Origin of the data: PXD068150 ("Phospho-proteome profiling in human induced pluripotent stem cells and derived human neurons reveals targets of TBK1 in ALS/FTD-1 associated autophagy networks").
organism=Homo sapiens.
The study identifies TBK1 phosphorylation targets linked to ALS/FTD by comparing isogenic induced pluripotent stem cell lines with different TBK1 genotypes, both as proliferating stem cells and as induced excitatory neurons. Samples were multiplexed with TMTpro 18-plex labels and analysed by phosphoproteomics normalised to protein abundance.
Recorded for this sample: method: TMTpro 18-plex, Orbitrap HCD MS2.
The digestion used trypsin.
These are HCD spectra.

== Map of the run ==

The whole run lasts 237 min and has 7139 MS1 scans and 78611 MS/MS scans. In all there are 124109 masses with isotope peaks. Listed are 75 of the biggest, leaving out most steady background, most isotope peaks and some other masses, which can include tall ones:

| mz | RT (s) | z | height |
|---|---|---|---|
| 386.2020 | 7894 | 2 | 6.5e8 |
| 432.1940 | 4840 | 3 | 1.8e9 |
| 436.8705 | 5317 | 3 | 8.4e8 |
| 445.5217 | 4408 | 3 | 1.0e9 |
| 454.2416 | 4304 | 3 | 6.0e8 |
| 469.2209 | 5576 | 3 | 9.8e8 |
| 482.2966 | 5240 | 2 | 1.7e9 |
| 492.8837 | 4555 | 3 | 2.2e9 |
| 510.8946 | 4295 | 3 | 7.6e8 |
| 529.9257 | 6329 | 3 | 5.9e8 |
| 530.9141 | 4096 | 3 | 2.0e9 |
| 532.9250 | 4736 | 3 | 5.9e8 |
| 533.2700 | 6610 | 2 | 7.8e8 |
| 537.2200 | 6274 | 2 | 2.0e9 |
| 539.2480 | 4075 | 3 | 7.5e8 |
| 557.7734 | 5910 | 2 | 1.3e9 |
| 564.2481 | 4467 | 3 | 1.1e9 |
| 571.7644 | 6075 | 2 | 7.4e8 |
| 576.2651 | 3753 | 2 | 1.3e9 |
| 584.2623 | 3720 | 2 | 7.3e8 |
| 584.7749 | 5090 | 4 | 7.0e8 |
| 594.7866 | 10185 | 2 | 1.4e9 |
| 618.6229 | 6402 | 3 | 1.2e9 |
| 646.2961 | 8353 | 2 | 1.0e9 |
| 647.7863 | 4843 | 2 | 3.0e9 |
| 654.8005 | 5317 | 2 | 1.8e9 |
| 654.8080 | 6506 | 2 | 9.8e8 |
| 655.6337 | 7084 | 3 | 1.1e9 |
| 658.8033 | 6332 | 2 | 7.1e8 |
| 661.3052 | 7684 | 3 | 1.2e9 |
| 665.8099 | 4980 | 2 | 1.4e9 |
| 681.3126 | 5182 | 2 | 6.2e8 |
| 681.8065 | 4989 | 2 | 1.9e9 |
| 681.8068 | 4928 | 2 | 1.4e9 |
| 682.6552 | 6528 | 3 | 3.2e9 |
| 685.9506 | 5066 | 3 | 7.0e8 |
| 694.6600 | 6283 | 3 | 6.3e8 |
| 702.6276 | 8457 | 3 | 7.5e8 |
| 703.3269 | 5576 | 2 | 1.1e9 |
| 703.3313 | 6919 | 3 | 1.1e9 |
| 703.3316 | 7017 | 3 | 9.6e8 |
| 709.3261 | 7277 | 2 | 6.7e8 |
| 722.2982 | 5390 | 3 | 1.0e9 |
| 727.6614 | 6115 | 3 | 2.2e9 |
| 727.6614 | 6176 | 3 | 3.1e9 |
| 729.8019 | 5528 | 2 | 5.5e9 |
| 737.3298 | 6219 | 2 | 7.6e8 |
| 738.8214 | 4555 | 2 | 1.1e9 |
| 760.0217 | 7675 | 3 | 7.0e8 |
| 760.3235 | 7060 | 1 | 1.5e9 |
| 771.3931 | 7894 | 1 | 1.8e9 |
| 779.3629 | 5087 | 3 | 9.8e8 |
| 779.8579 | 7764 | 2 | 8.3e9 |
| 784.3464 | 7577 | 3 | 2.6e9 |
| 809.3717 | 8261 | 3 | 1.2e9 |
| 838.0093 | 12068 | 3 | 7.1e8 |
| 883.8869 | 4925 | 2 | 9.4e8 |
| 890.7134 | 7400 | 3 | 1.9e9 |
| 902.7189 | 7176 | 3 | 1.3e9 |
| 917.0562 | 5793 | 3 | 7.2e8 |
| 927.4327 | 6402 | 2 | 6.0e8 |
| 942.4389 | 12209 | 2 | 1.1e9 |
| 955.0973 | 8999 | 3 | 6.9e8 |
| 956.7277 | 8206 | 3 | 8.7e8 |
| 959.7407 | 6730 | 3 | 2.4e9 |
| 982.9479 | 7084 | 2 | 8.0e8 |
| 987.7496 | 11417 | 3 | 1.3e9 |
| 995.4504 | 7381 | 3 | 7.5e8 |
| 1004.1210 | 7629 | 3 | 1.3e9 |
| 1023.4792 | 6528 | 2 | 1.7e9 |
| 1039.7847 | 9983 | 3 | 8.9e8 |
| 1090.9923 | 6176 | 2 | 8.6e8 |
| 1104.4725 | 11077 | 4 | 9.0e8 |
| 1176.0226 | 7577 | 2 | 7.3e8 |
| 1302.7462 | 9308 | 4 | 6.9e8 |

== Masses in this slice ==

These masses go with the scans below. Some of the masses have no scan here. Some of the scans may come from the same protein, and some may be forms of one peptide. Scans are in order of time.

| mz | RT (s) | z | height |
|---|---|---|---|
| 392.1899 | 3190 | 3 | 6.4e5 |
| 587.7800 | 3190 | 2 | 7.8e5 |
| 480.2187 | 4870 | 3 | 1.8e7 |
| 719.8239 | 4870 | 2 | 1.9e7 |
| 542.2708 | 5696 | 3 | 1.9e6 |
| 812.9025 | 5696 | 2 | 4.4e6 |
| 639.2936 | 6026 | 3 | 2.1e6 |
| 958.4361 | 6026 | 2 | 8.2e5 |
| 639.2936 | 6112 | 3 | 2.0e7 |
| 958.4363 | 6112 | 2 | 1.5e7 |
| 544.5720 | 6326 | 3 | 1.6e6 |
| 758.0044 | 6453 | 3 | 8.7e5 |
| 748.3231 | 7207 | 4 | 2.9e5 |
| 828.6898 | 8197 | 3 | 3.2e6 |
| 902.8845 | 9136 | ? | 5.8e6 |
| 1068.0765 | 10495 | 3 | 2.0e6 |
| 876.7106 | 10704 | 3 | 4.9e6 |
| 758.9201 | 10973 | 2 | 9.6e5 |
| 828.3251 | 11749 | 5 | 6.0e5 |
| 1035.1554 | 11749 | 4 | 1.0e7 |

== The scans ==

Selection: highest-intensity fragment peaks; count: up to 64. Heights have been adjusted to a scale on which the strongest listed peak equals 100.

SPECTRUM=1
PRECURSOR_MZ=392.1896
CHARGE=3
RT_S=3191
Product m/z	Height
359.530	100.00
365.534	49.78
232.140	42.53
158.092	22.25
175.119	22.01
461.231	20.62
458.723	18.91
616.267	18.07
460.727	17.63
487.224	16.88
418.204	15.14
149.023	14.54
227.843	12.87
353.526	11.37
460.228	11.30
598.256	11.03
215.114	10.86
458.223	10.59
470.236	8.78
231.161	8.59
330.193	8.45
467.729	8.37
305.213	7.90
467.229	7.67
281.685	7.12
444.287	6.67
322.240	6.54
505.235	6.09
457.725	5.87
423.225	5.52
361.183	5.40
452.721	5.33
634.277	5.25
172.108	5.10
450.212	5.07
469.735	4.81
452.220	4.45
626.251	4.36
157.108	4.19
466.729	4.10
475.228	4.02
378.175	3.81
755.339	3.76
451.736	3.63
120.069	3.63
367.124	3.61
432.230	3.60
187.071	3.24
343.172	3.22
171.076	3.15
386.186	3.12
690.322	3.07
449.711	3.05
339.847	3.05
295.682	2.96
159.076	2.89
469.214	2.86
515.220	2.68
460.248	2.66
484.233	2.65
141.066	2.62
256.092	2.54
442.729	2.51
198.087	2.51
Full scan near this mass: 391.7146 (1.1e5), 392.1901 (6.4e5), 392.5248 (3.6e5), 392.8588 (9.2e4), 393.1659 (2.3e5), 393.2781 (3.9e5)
Fragment assignments:
- y1, 175.119
- y2, 232.140
- y3, 361.183
- y4, 418.204
- b1^2, 231.161
- b2^2, 295.682
- y1-H2O, 157.108
- y1-NH3, 158.092
- y2-NH3, 215.114
- y3-H2O, 343.172
- y5-H3PO4, 487.224
- y6-H3PO4, 616.267
- b3-H3PO4^2, 330.193
- b5-H3PO4^2, 423.225
- b6-H3PO4^2, 451.736
- prec-H3PO4^3, 359.530
- prec-H2O^3, 386.186
- internal-GE-CO, 159.076
- internal-GE, 187.071
- cleaved tag, 305.213
Matches:
- [TMTpro]-RES[Phospho]GEGR - fairly high
Protein: PHD finger protein 3 (PHF3, Q92576)

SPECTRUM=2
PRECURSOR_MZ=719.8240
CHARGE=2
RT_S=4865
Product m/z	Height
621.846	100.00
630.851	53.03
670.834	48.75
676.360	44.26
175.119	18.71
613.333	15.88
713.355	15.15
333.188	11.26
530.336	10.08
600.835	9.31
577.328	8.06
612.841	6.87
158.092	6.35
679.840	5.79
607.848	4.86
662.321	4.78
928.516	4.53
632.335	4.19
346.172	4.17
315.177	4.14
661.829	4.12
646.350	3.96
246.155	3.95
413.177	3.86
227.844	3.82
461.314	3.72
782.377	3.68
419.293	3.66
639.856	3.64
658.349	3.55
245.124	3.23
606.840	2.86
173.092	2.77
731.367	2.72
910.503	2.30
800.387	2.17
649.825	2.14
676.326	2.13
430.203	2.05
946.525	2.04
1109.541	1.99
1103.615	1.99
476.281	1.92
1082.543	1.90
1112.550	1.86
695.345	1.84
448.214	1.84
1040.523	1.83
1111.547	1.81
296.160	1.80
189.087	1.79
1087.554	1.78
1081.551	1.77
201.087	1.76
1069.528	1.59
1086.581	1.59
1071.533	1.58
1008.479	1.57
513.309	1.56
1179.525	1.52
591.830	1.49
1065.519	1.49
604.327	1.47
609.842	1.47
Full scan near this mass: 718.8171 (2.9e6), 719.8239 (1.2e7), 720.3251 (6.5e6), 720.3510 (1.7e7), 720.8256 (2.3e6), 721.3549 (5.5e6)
Fragment assignments:
- y1, 175.119
- y2, 246.155
- y3, 333.188
- y4, 448.214
- b1, 461.314
- y1-NH3, 158.092
- y3-H2O, 315.177
- y4-H2O, 430.203
- y7-H3PO4, 713.355
- b2-H3PO4, 530.336
- b6-H3PO4, 1008.479
- prec-H3PO4^2, 670.834
Matches:
- [TMTpro]-RS[Phospho]PS[Phospho]VDSAR - fairly high
- [TMTpro]-RS[Phospho]PSVDS[Phospho]AR - very low
Same sequence; the site is what is uncertain.
Protein: Splicing regulator ARVCF (ARVCF, O00192)

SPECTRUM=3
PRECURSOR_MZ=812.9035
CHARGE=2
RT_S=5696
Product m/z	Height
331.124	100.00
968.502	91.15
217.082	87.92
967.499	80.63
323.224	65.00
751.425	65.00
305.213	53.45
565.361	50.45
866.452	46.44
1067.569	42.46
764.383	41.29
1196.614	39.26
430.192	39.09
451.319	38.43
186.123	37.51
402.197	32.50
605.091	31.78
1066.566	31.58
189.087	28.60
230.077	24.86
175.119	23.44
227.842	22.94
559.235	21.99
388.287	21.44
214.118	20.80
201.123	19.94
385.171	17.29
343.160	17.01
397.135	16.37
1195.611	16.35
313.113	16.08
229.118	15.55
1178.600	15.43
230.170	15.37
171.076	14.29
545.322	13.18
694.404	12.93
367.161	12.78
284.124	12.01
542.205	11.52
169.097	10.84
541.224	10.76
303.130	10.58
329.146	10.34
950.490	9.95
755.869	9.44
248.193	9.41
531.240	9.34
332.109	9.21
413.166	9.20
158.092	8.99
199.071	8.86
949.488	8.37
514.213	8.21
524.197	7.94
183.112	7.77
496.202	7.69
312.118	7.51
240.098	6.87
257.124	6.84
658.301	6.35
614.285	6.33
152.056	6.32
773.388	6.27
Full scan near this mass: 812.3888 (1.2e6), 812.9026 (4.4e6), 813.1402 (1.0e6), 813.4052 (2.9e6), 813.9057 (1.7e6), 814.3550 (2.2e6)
Fragment assignments:
- y1, 451.319
- y2, 565.361
- y3, 694.404
- y4, 751.425
- y5, 866.452
- y6, 967.499
- y7, 1066.566
- y8, 1195.611
- b2, 217.082
- b3, 331.124
- b4, 430.192
- b5, 559.235
- b6, 658.301
- y6-H2O, 949.488
- b2-H2O, 199.071
- b3-H2O, 313.113
- b4-NH3, 413.166
- b5-H2O, 541.224
- b5-NH3, 542.205
- a2, 189.087
- a3, 303.130
- a4, 402.197
- a5, 531.240
- internal-VT-H2O, 183.112
- internal-NV-CO, 186.123
- internal-VT, 201.123
- internal-NV, 214.118
- internal-VE, 229.118
- internal-DN, 230.077
- internal-DNV, 329.146
- internal-NVE, 343.160
- cleaved tag, 305.213
- y6-H2O 13C, 950.490
- y6 13C, 968.502
Matches:
- TDNVEVTDGENK[TMTpro] - high
Protein: PHD finger protein 3 (PHF3, Q92576)

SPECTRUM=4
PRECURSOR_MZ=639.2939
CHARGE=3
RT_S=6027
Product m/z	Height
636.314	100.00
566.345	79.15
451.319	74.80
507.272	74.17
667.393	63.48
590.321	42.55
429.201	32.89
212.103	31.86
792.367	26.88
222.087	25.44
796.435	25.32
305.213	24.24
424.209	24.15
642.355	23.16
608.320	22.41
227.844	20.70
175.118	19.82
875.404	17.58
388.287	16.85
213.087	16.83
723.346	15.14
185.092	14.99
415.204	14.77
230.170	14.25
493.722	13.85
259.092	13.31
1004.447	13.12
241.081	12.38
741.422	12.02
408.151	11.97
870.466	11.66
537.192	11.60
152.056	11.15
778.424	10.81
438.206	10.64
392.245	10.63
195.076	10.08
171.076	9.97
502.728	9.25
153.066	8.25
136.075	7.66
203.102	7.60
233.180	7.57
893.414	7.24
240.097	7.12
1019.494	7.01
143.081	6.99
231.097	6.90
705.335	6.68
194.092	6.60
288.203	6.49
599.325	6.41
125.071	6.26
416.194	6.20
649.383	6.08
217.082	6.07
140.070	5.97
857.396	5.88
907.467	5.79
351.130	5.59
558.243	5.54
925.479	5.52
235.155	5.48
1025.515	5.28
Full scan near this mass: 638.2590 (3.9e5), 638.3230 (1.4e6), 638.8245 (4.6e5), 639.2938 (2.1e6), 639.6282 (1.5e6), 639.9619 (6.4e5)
Fragment assignments:
- y1, 451.319
- y2, 566.345
- y3, 667.393
- y4, 796.435
- y5, 925.479
- b1, 392.245
- b2, 507.272
- b3, 636.314
- b4, 723.346
- y3-H2O, 649.383
- y4-H2O, 778.424
- y5-H2O, 907.467
- b4-H2O, 705.335
- b5-H3PO4, 792.367
- b6-H3PO4, 893.414
- a3, 608.320
- internal-TE-CO, 203.102
- internal-TE-H2O, 213.087
- internal-ES, 217.082
- internal-TE, 231.097
- internal-EE-H2O, 241.081
- internal-EE, 259.092
- cleaved tag, 305.213
Matches:
- [TMTpro]-SDESS[Phospho]TEETDK[TMTpro] - medium
- [TMTpro]-SDESST[Phospho]EETDK[TMTpro] - very low
Same sequence; the site is what is uncertain.
Protein: THO complex subunit 2 (THOC2, Q8NI27)

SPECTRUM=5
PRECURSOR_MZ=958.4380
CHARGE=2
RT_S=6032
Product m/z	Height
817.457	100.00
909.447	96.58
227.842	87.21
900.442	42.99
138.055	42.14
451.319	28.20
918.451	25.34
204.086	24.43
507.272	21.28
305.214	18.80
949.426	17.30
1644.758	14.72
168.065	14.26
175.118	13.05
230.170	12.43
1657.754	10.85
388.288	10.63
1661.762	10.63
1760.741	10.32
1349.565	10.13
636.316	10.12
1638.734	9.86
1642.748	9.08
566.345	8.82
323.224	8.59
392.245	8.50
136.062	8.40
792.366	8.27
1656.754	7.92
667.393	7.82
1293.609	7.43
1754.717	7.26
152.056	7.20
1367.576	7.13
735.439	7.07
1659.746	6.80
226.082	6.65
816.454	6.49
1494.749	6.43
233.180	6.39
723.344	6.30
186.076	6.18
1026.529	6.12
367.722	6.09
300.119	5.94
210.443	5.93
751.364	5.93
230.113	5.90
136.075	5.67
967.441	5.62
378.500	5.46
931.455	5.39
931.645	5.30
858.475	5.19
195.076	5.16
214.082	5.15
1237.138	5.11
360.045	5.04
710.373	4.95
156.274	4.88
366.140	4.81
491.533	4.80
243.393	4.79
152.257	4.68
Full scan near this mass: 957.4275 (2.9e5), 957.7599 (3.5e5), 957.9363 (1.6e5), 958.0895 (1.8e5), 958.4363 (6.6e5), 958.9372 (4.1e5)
Fragment assignments:
- y1, 451.319
- y2, 566.345
- y3, 667.393
- y6, 1026.529
- b1, 392.245
- b2, 507.272
- b3, 636.316
- b4, 723.344
- b5-H3PO4, 792.366
- b10-H3PO4, 1367.576
- prec-H3PO4^2, 909.447
- prec-H2O^2, 949.426
- cleaved tag, 305.214
Matches:
- [TMTpro]-SDESS[Phospho]TEETDK[TMTpro] - fairly high
Protein: THO complex subunit 2 (THOC2, Q8NI27)

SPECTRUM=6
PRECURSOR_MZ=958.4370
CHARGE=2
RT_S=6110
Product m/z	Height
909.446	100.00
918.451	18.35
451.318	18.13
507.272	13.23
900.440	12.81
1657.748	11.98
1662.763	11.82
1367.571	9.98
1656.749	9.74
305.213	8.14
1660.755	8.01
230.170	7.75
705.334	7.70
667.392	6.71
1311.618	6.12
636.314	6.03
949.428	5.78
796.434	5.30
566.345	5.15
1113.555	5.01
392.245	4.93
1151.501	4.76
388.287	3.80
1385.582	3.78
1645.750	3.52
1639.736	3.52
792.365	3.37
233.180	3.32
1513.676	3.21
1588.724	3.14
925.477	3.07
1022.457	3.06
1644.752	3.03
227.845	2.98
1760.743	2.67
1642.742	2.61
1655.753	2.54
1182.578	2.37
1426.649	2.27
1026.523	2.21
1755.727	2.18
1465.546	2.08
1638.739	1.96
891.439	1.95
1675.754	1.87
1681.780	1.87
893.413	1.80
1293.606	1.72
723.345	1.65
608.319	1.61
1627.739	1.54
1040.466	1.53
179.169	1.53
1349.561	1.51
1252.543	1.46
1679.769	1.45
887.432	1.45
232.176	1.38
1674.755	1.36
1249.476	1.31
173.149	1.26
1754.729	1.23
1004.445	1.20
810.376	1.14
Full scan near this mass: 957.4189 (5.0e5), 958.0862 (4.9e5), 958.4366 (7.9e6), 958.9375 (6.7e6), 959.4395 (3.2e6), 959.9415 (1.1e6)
The same precursor as scan 5. A modification may sit on another residue here, which would move the fragments between the two sites. Recurring here: scan 5's b1, b2, b3, y1, y2, y3 and y6.
Fragment assignments:
- y1, 451.318
- y2, 566.345
- y3, 667.392
- y4, 796.434
- y5, 925.477
- y6, 1026.523
- y7, 1113.555
- b1, 392.245
- b2, 507.272
- b3, 636.314
- b8, 1249.476
- b10, 1465.546
- y8-H3PO4, 1182.578
- y9-H3PO4, 1311.618
- y10-H3PO4, 1426.649
- b4-H3PO4, 705.334
- b5-H3PO4, 792.365
- b6-H3PO4, 893.413
- b7-H3PO4, 1022.457
- b8-H3PO4, 1151.501
- b9-H3PO4, 1252.543
- b10-H3PO4, 1367.571
- a3, 608.319
- prec-H3PO4^2, 909.446
- prec-H2O^2, 949.428
- cleaved tag, 305.213
Matches:
- [TMTpro]-SDES[Phospho]STEETDK[TMTpro] - low
- [TMTpro]-SDESS[Phospho]TEETDK[TMTpro] - very low
- [TMTpro]-SDESST[Phospho]EETDK[TMTpro] - very low
Same sequence; the site is what is uncertain.
Protein: THO complex subunit 2 (THOC2, Q8NI27)

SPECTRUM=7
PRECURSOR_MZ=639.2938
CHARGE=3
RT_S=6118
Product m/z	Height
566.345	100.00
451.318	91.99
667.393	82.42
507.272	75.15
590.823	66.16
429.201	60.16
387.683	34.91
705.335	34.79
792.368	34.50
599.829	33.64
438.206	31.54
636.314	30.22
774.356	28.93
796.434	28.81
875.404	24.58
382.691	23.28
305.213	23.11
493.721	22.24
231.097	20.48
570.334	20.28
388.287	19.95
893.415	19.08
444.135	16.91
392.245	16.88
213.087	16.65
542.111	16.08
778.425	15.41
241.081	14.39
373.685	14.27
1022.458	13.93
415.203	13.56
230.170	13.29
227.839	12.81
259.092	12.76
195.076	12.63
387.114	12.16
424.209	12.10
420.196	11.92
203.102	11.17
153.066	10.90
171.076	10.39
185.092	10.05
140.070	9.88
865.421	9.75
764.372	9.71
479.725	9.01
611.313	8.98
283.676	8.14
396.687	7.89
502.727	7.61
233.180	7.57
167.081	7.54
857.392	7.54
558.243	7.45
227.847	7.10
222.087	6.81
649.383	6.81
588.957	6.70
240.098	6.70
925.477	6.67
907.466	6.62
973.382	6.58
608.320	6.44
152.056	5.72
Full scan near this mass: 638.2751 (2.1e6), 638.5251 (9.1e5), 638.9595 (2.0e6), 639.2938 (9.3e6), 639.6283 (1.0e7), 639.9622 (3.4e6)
Same neutral mass as scan 5, in a different charge state. A modification may sit on another residue here, which would move the fragments between the two sites. Recurring here: scan 5's b1, b2, b3, y1, y2 and y3.
Fragment assignments:
- y1, 451.318
- y2, 566.345
- y2^2, 283.676
- y3, 667.393
- y4, 796.434
- y5, 925.477
- b1, 392.245
- b2, 507.272
- b3, 636.314
- y3-H2O, 649.383
- y4-H2O, 778.425
- y5-H2O, 907.466
- b4-H3PO4, 705.335
- b5-H3PO4, 792.368
- b6-H3PO4, 893.415
- b6-H2O, 973.382
- b7-H3PO4, 1022.458
- a3, 608.320
- internal-TE-CO, 203.102
- internal-TE-H2O, 213.087
- internal-TE, 231.097
- internal-EE-H2O, 241.081
- internal-EE, 259.092
- cleaved tag, 305.213
Matches:
- [TMTpro]-SDES[Phospho]STEETDK[TMTpro] - fairly high
- [TMTpro]-SDESS[Phospho]TEETDK[TMTpro] - very low
Same sequence; the site is what is uncertain.
Protein: THO complex subunit 2 (THOC2, Q8NI27)

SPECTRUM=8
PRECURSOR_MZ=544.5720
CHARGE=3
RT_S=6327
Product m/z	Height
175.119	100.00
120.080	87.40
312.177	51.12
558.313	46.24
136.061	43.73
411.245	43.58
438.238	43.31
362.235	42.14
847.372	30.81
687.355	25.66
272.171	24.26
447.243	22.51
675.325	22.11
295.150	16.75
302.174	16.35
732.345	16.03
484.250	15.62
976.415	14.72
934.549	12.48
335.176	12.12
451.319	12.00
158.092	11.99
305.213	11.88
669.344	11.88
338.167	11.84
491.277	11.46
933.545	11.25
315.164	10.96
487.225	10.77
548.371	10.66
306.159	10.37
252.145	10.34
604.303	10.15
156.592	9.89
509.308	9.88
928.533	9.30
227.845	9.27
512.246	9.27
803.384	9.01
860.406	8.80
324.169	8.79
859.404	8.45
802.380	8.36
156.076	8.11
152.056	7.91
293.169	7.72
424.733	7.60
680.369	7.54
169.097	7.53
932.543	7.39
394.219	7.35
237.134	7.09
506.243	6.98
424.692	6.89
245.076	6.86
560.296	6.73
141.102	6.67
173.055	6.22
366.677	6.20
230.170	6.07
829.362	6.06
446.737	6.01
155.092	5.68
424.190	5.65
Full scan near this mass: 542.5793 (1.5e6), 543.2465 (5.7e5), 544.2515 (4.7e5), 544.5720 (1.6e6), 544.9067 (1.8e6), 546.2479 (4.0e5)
Fragment assignments:
- y1, 175.119
- y2, 312.177
- y2^2, 156.592
- y3, 411.245
- y4, 558.313
- y5, 687.355
- y6, 802.380
- y7, 859.404
- b1, 362.235
- b2, 491.277
- y1-NH3, 158.092
- y2-NH3, 295.150
- y3-NH3, 394.219
- y5-H2O, 669.344
- y5-H2O^2, 335.176
- b3-H3PO4, 560.296
- b4-H3PO4, 675.325
- b5-H3PO4, 732.345
- b6-H3PO4, 847.372
- b7-H3PO4, 976.415
- internal-DG, 173.055
- internal-VH, 237.134
- internal-DE, 245.076
- immonium F, 120.080
- cleaved tag, 305.213
- y7 13C, 860.406
Matches:
- [TMTpro]-GES[Phospho]DGDEFVHR - high
Protein: WW domain-binding protein 11 (WBP11, Q9Y2W2)

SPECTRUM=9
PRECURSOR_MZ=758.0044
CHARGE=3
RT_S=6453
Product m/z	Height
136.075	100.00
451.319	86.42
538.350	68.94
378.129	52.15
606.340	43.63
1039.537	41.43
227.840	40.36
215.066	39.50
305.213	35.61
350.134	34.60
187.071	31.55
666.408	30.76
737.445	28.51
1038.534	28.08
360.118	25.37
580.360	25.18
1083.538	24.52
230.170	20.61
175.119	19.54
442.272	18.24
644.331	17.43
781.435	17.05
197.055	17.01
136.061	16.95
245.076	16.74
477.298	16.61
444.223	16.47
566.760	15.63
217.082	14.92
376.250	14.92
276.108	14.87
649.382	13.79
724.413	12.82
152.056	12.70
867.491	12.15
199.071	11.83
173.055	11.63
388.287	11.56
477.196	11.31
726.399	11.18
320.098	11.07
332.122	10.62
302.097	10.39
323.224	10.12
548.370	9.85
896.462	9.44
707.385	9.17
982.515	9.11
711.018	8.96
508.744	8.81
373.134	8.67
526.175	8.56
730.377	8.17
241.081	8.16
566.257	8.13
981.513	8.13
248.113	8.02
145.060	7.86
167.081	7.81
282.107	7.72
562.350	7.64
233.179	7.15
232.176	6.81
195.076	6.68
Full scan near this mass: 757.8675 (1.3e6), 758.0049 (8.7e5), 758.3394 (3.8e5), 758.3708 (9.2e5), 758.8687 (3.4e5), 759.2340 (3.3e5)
Fragment assignments:
- y1, 451.319
- y2, 580.360
- y4, 724.413
- y5, 781.435
- y6, 896.462
- b1, 376.250
- b2, 477.298
- b3, 606.340
- b4, 707.385
- y2-H2O, 562.350
- y3-H2O, 649.382
- cleaved tag, 305.213
Matches:
- [TMTpro]-ATETT[Phospho]DEDEDGGSEK[TMTpro] - fairly high
- [TMTpro]-ATET[Phospho]TDEDEDGGSEK[TMTpro] - very low
Same sequence; the site is what is uncertain.
Protein: Lysine-specific histone demethylase 2 (KDM1B, Q8NB78)

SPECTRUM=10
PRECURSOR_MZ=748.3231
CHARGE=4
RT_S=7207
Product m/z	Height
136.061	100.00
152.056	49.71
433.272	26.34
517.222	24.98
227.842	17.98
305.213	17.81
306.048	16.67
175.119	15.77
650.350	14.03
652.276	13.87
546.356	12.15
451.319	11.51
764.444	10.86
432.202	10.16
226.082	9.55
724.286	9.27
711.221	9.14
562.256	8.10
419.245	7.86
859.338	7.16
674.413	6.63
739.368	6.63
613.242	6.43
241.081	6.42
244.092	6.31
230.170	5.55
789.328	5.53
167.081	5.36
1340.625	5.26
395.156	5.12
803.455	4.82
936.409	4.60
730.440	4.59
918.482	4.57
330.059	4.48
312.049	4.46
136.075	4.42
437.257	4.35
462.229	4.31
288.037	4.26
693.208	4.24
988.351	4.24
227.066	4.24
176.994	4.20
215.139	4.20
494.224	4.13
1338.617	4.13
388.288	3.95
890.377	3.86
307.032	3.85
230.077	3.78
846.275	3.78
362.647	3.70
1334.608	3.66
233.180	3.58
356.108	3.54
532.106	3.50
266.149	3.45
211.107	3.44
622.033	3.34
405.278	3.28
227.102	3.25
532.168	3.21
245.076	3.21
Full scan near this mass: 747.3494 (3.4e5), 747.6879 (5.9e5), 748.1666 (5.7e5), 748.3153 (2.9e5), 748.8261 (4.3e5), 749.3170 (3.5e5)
Fragment assignments:
- y1, 175.119
- y3, 432.202
- y8, 988.351
- b1, 433.272
- b2, 546.356
- b3, 674.413
- b4, 803.455
- b5, 918.482
- y7-H3PO4, 789.328
- y8-H3PO4, 890.377
- a1, 405.278
- cleaved tag, 305.213
Matches:
- [TMTpro]-QLQEDQEN[Deamidated]NLQDNQTS[Phospho]NSSPC[Carbamidomethyl]R - very low
- [TMTpro]-QLQEDQENN[Deamidated]LQDNQTS[Phospho]NSSPC[Carbamidomethyl]R - very low
- [TMTpro]-QLQEDQENNLQDN[Deamidated]QTS[Phospho]NSSPC[Carbamidomethyl]R - very low
- [TMTpro]-QLQEDQENNLQ[Deamidated]DNQTS[Phospho]NSSPC[Carbamidomethyl]R - very low
Protein: PHD finger protein 3 (PHF3, Q92576), if the peptide is right

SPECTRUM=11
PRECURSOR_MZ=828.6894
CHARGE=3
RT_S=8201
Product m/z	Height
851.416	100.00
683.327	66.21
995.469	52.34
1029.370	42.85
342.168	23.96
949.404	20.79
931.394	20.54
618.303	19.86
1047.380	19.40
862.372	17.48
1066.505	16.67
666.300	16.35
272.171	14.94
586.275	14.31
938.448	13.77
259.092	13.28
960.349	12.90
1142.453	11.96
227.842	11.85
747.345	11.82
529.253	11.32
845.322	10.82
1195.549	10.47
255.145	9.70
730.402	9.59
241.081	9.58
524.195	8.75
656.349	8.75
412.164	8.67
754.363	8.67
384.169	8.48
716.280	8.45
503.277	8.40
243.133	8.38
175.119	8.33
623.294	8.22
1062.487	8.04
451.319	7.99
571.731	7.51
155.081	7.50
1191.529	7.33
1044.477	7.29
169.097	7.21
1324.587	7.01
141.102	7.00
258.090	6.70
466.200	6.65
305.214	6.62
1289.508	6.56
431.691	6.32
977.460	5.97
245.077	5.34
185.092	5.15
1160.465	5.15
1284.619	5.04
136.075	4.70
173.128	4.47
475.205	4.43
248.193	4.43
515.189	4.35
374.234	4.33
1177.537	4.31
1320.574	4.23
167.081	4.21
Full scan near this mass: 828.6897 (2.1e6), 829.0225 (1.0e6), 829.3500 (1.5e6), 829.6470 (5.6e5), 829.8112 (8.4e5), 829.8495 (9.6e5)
Fragment assignments:
- y1, 175.119
- y2, 272.171
- y4, 529.253
- y5, 586.275
- y6, 683.327
- y6^2, 342.168
- y7, 754.363
- y8, 851.416
- y9, 938.448
- y10, 995.469
- y11, 1066.505
- y12, 1195.549
- y13, 1324.587
- b3, 716.280
- b4, 845.322
- b5, 960.349
- b6, 1047.380
- b7, 1160.465
- b8, 1289.508
- y2-NH3, 255.145
- y6-NH3, 666.300
- y10-H2O, 977.460
- y12-H2O, 1177.537
- b2-H3PO4, 503.277
- b3-H3PO4, 618.303
- b4-H3PO4, 747.345
- b5-H3PO4, 862.372
- b6-H3PO4, 949.404
- b6-H2O, 1029.370
- b7-H3PO4, 1062.487
- b7-H2O, 1142.453
- b8-H3PO4, 1191.529
- b9-H3PO4, 1320.574
- internal-PA-CO, 141.102
- internal-PG, 155.081
- internal-SP-H2O, 167.081
- internal-PA, 169.097
- internal-SP, 185.092
- internal-EE-H2O, 241.081
- internal-LE, 243.133
- internal-ED, 245.077
- internal-PC[Carbamidomethyl], 258.090
- internal-EE, 259.092
- internal-PGPC[Carbamidomethyl], 412.164
- cleaved tag, 305.214
Matches:
- [TMTpro]-S[Phospho]EDEDSLEEAGSPAPGPC[Carbamidomethyl]PR - high
Protein: Kelch domain-containing protein 4 (KLHDC4, Q8TBB5)

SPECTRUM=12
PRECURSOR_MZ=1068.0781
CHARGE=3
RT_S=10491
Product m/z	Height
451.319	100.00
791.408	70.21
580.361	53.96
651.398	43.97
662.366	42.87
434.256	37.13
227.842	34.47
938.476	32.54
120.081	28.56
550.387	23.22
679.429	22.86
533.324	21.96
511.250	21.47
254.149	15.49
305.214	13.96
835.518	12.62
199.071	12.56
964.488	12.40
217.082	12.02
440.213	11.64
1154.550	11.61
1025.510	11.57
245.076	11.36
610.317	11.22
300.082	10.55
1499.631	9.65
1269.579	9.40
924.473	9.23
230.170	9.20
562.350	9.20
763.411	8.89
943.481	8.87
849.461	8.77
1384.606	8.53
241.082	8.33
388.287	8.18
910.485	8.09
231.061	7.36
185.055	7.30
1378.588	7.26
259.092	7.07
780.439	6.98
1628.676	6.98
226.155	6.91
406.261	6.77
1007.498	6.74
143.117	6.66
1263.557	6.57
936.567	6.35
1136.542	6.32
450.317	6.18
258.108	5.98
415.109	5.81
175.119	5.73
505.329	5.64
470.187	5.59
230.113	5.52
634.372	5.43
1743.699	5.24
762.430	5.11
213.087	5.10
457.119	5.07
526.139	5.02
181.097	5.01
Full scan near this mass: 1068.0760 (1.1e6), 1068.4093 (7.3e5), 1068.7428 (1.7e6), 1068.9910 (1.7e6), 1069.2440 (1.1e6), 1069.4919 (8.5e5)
Fragment assignments:
- y1, 451.319
- y2, 580.361
- y3, 651.398
- y4, 780.439
- b1, 434.256
- b2, 533.324
- b3, 662.366
- b4, 791.408
- b5, 938.476
- b6, 1025.510
- b7, 1154.550
- b8, 1269.579
- b9, 1384.606
- b10, 1499.631
- b11, 1628.676
- b12, 1743.699
- y2-H2O, 562.350
- y4-H2O, 762.430
- y4-NH3, 763.411
- y5-H3PO4, 849.461
- y6-H3PO4, 964.488
- b6-H2O, 1007.498
- b7-H2O, 1136.542
- a1, 406.261
- a2, 505.329
- a3, 634.372
- a5, 910.485
- internal-SE-H2O, 199.071
- internal-SE, 217.082
- internal-DD, 231.061
- internal-EE-H2O, 241.082
- internal-ED, 245.076
- internal-EE, 259.092
- immonium F, 120.081
- cleaved tag, 305.214
Matches:
- [TMTpro]-EVEEFSEDDDEDDS[Phospho]DDS[Phospho]EAEK[TMTpro] - high
Protein: WW domain-binding protein 11 (WBP11, Q9Y2W2)

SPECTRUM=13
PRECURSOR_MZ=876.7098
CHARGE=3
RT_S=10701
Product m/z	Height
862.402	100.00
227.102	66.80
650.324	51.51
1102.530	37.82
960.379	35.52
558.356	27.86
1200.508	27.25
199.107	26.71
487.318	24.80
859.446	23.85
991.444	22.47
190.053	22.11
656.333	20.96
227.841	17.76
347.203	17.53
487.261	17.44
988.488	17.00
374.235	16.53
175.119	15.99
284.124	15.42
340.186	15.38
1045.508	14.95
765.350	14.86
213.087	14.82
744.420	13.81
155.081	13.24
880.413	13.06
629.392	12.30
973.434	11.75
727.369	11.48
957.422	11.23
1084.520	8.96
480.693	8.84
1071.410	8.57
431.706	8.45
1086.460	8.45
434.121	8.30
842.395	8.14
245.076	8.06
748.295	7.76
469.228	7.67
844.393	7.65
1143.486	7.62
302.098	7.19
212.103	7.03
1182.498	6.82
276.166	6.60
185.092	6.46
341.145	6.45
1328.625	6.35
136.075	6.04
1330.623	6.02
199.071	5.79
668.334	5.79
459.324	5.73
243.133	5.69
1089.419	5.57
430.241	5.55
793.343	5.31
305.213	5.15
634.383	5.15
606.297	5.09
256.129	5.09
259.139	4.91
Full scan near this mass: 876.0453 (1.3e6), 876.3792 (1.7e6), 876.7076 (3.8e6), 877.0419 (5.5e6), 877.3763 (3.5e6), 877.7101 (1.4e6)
Fragment assignments:
- y1, 175.119
- y2, 276.166
- y3, 347.203
- y6, 748.295
- y8, 960.379
- y8^2, 480.693
- y9, 1089.419
- b3, 656.333
- b4, 727.369
- b5, 842.395
- b6, 957.422
- b7, 1086.460
- b8, 1143.486
- b9, 1200.508
- y2-NH3, 259.139
- y4-H3PO4, 430.241
- y5-H3PO4, 487.261
- y6-H3PO4, 650.324
- y7-H3PO4, 765.350
- y8-H3PO4, 862.402
- y8-H3PO4^2, 431.706
- y9-H3PO4, 991.444
- y9-H2O, 1071.410
- y12-H3PO4, 1330.623
- b2-H3PO4, 487.318
- b3-H3PO4, 558.356
- b4-H3PO4, 629.392
- b5-H3PO4, 744.420
- b6-H3PO4, 859.446
- b7-H3PO4, 988.488
- b8-H3PO4, 1045.508
- b9-H3PO4, 1102.530
- b9-H2O, 1182.498
- b11-H3PO4, 1328.625
- internal-GP, 155.081
- internal-PD-CO, 185.092
- internal-PE-CO, 199.107
- internal-GGP, 212.103
- internal-PD, 213.087
- internal-PE, 227.102
- internal-EL, 243.133
- internal-DE, 245.076
- internal-GPE, 284.124
- internal-ADD, 302.098
- internal-PEL, 340.186
- internal-EGGP, 341.145
- internal-PELE, 469.228
- immonium Y, 136.075
- cleaved tag, 305.213
Matches:
- [TMTpro]-S[Phospho]LAADDEGGPELEPDYGT[Phospho]ATR - high
Protein: Splicing regulator ARVCF (ARVCF, O00192)

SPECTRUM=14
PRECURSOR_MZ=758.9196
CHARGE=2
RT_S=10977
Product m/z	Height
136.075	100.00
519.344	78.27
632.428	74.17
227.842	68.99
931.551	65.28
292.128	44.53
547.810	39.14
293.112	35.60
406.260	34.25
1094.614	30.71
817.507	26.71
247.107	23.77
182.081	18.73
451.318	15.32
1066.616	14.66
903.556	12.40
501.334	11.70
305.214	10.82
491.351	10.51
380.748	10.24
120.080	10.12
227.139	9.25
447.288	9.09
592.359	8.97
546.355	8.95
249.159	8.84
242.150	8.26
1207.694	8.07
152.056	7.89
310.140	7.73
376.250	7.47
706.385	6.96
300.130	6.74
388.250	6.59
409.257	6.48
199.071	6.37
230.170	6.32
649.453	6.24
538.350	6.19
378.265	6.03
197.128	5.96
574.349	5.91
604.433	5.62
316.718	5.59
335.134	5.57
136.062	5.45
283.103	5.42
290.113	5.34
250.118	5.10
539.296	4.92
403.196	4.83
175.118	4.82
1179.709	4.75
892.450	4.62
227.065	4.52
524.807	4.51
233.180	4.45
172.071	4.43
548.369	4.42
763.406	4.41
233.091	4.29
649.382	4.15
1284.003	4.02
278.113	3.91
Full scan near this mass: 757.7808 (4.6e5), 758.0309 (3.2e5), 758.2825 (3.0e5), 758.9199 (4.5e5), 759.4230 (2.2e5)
Fragment assignments:
- y1, 182.081
- y2, 310.140
- b1, 406.260
- b2, 519.344
- b3, 632.428
- b5, 817.507
- b6, 931.551
- b7, 1094.614
- b8, 1207.694
- y2-H2O, 292.128
- y2-NH3, 293.112
- b2-H2O, 501.334
- a1, 378.265
- a2, 491.351
- a3, 604.433
- a6, 903.556
- a7, 1066.616
- a8, 1179.709
- internal-GN, 172.071
- internal-LQ, 242.150
- internal-NY-CO, 250.118
- internal-NY, 278.113
- internal-QGN, 300.130
- internal-GNY, 335.134
- immonium Y, 136.075
- cleaved tag, 305.214
Matches:
- [TMTpro]-TILQGNYIQY - high
Protein: CCAAT/enhancer-binding protein zeta (CEBPZ, Q03701)

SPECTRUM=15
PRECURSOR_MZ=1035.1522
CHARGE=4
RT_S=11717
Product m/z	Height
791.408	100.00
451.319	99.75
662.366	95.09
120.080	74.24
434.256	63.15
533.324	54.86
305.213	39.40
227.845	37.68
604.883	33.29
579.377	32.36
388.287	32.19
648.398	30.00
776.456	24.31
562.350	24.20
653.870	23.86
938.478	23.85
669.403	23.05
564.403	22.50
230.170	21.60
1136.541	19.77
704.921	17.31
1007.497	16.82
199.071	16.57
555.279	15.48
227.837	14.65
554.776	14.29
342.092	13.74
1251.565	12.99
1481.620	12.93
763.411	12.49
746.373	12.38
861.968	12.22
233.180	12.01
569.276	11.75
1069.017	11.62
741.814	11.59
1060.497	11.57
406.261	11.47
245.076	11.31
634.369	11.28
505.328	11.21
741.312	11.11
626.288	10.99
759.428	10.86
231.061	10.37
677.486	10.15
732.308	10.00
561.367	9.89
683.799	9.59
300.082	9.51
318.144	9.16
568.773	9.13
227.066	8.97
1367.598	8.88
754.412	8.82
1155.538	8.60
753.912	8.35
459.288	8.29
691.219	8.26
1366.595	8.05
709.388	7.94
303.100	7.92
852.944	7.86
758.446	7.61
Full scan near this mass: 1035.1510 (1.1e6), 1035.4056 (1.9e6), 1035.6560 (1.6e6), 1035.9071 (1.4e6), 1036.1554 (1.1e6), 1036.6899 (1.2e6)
Against scan 12, this peptide measures about 935.37 Da heavier. The peaks in common include that scan's b1, b2, b3, b4, b5 and y1.
Fragment assignments:
- y1, 451.319
- y2, 579.377
- y3, 746.373
- y5^2, 653.870
- y7^2, 753.912
- b1, 434.256
- b2, 533.324
- b3, 662.366
- b4, 791.408
- b5, 938.478
- y2-H2O, 561.367
- y2-NH3, 562.350
- y3-H3PO4, 648.398
- y4-H3PO4, 776.456
- y5-H3PO4^2, 604.883
- y6-H3PO4^2, 669.403
- y6-H2O^2, 709.388
- y7-H3PO4^2, 704.921
- y9-H3PO4^2, 852.944
- b6-H3PO4, 1007.497
- b7-H3PO4, 1136.541
- b8-H3PO4, 1251.565
- b9-H3PO4, 1366.595
- b10-H3PO4, 1481.620
- a1, 406.261
- a2, 505.328
- a3, 634.369
- a4, 763.411
- internal-ED-H2O, 227.066
- internal-DD, 231.061
- internal-ED, 245.076
- immonium F, 120.080
- cleaved tag, 305.213
- y7^2 13C, 754.412
- b9-H3PO4 13C, 1367.598
Matches:
- [TMTpro]-EVEEFS[Phospho]EDDDEDDS[Phospho]DDS[Phospho]EAEK[TMTpro]QS[Phospho]QK[TMTpro] - high
Protein: WW domain-binding protein 11 (WBP11, Q9Y2W2)

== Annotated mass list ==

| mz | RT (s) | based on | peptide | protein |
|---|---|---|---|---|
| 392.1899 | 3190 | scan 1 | [TMTpro]-RES[Phospho]GEGR | PHF3 |
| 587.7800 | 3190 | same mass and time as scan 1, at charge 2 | [TMTpro]-RES[Phospho]GEGR | PHF3 |
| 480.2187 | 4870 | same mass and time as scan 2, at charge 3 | [TMTpro]-RS[Phospho]PS[Phospho]VDSAR (site uncertain) | ARVCF |
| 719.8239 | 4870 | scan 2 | [TMTpro]-RS[Phospho]PS[Phospho]VDSAR (site uncertain) | ARVCF |
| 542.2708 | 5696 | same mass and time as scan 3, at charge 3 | TDNVEVTDGENK[TMTpro] | PHF3 |
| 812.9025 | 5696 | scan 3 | TDNVEVTDGENK[TMTpro] | PHF3 |
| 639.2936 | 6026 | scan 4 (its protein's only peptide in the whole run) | [TMTpro]-SDESS[Phospho]TEETDK[TMTpro] (site uncertain) | THOC2 (rests on one peptide) |
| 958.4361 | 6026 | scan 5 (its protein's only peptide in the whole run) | [TMTpro]-SDESS[Phospho]TEETDK[TMTpro] | THOC2 (rests on one peptide) |
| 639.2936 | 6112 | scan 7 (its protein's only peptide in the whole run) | [TMTpro]-SDES[Phospho]STEETDK[TMTpro] (site uncertain) | THOC2 (rests on one peptide) |
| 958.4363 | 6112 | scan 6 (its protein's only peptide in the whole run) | [TMTpro]-SDES[Phospho]STEETDK[TMTpro] (site uncertain) | THOC2 (rests on one peptide) |
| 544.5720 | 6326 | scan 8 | [TMTpro]-GES[Phospho]DGDEFVHR | WBP11 |
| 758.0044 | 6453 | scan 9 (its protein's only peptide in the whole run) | [TMTpro]-ATETT[Phospho]DEDEDGGSEK[TMTpro] (site uncertain) | KDM1B (rests on one peptide) |
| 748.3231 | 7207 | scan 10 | [TMTpro]-QLQEDQEN[Deamidated]NLQDNQTS[Phospho]NSSPC[Carbamidomethyl]R (only a guess) | PHF3, if the peptide is right |
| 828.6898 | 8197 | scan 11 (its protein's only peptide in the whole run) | [TMTpro]-S[Phospho]EDEDSLEEAGSPAPGPC[Carbamidomethyl]PR | KLHDC4 (rests on one peptide) |
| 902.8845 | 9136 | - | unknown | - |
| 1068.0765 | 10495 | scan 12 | [TMTpro]-EVEEFSEDDDEDDS[Phospho]DDS[Phospho]EAEK[TMTpro] | WBP11 |
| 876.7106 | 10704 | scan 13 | [TMTpro]-S[Phospho]LAADDEGGPELEPDYGT[Phospho]ATR | ARVCF |
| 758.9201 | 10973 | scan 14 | [TMTpro]-TILQGNYIQY | CEBPZ |
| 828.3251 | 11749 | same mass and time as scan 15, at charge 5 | [TMTpro]-EVEEFS[Phospho]EDDDEDDS[Phospho]DDS[Phospho]EAEK[TMTpro]QS[Phospho]QK[TMTpro] | WBP11 |
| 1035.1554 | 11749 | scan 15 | [TMTpro]-EVEEFS[Phospho]EDDDEDDS[Phospho]DDS[Phospho]EAEK[TMTpro]QS[Phospho]QK[TMTpro] | WBP11 |

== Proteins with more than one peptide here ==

- Scans 1 and 3: 2 peptides of PHD finger protein 3 (PHF3, Q92576). These scans cover residues 832-838 and 1510-1521 of its 2039 residues. Scan 10 may belong here too.
- Scans 2 and 13: 2 peptides of Splicing regulator ARVCF (ARVCF, O00192). These scans cover residues 267-287 and 342-350 of its 962 residues.
- Scans 8, 12 and 15: 3 peptides of WW domain-binding protein 11 (WBP11, Q9Y2W2). These scans cover residues 281-291 and 348-372 of its 641 residues.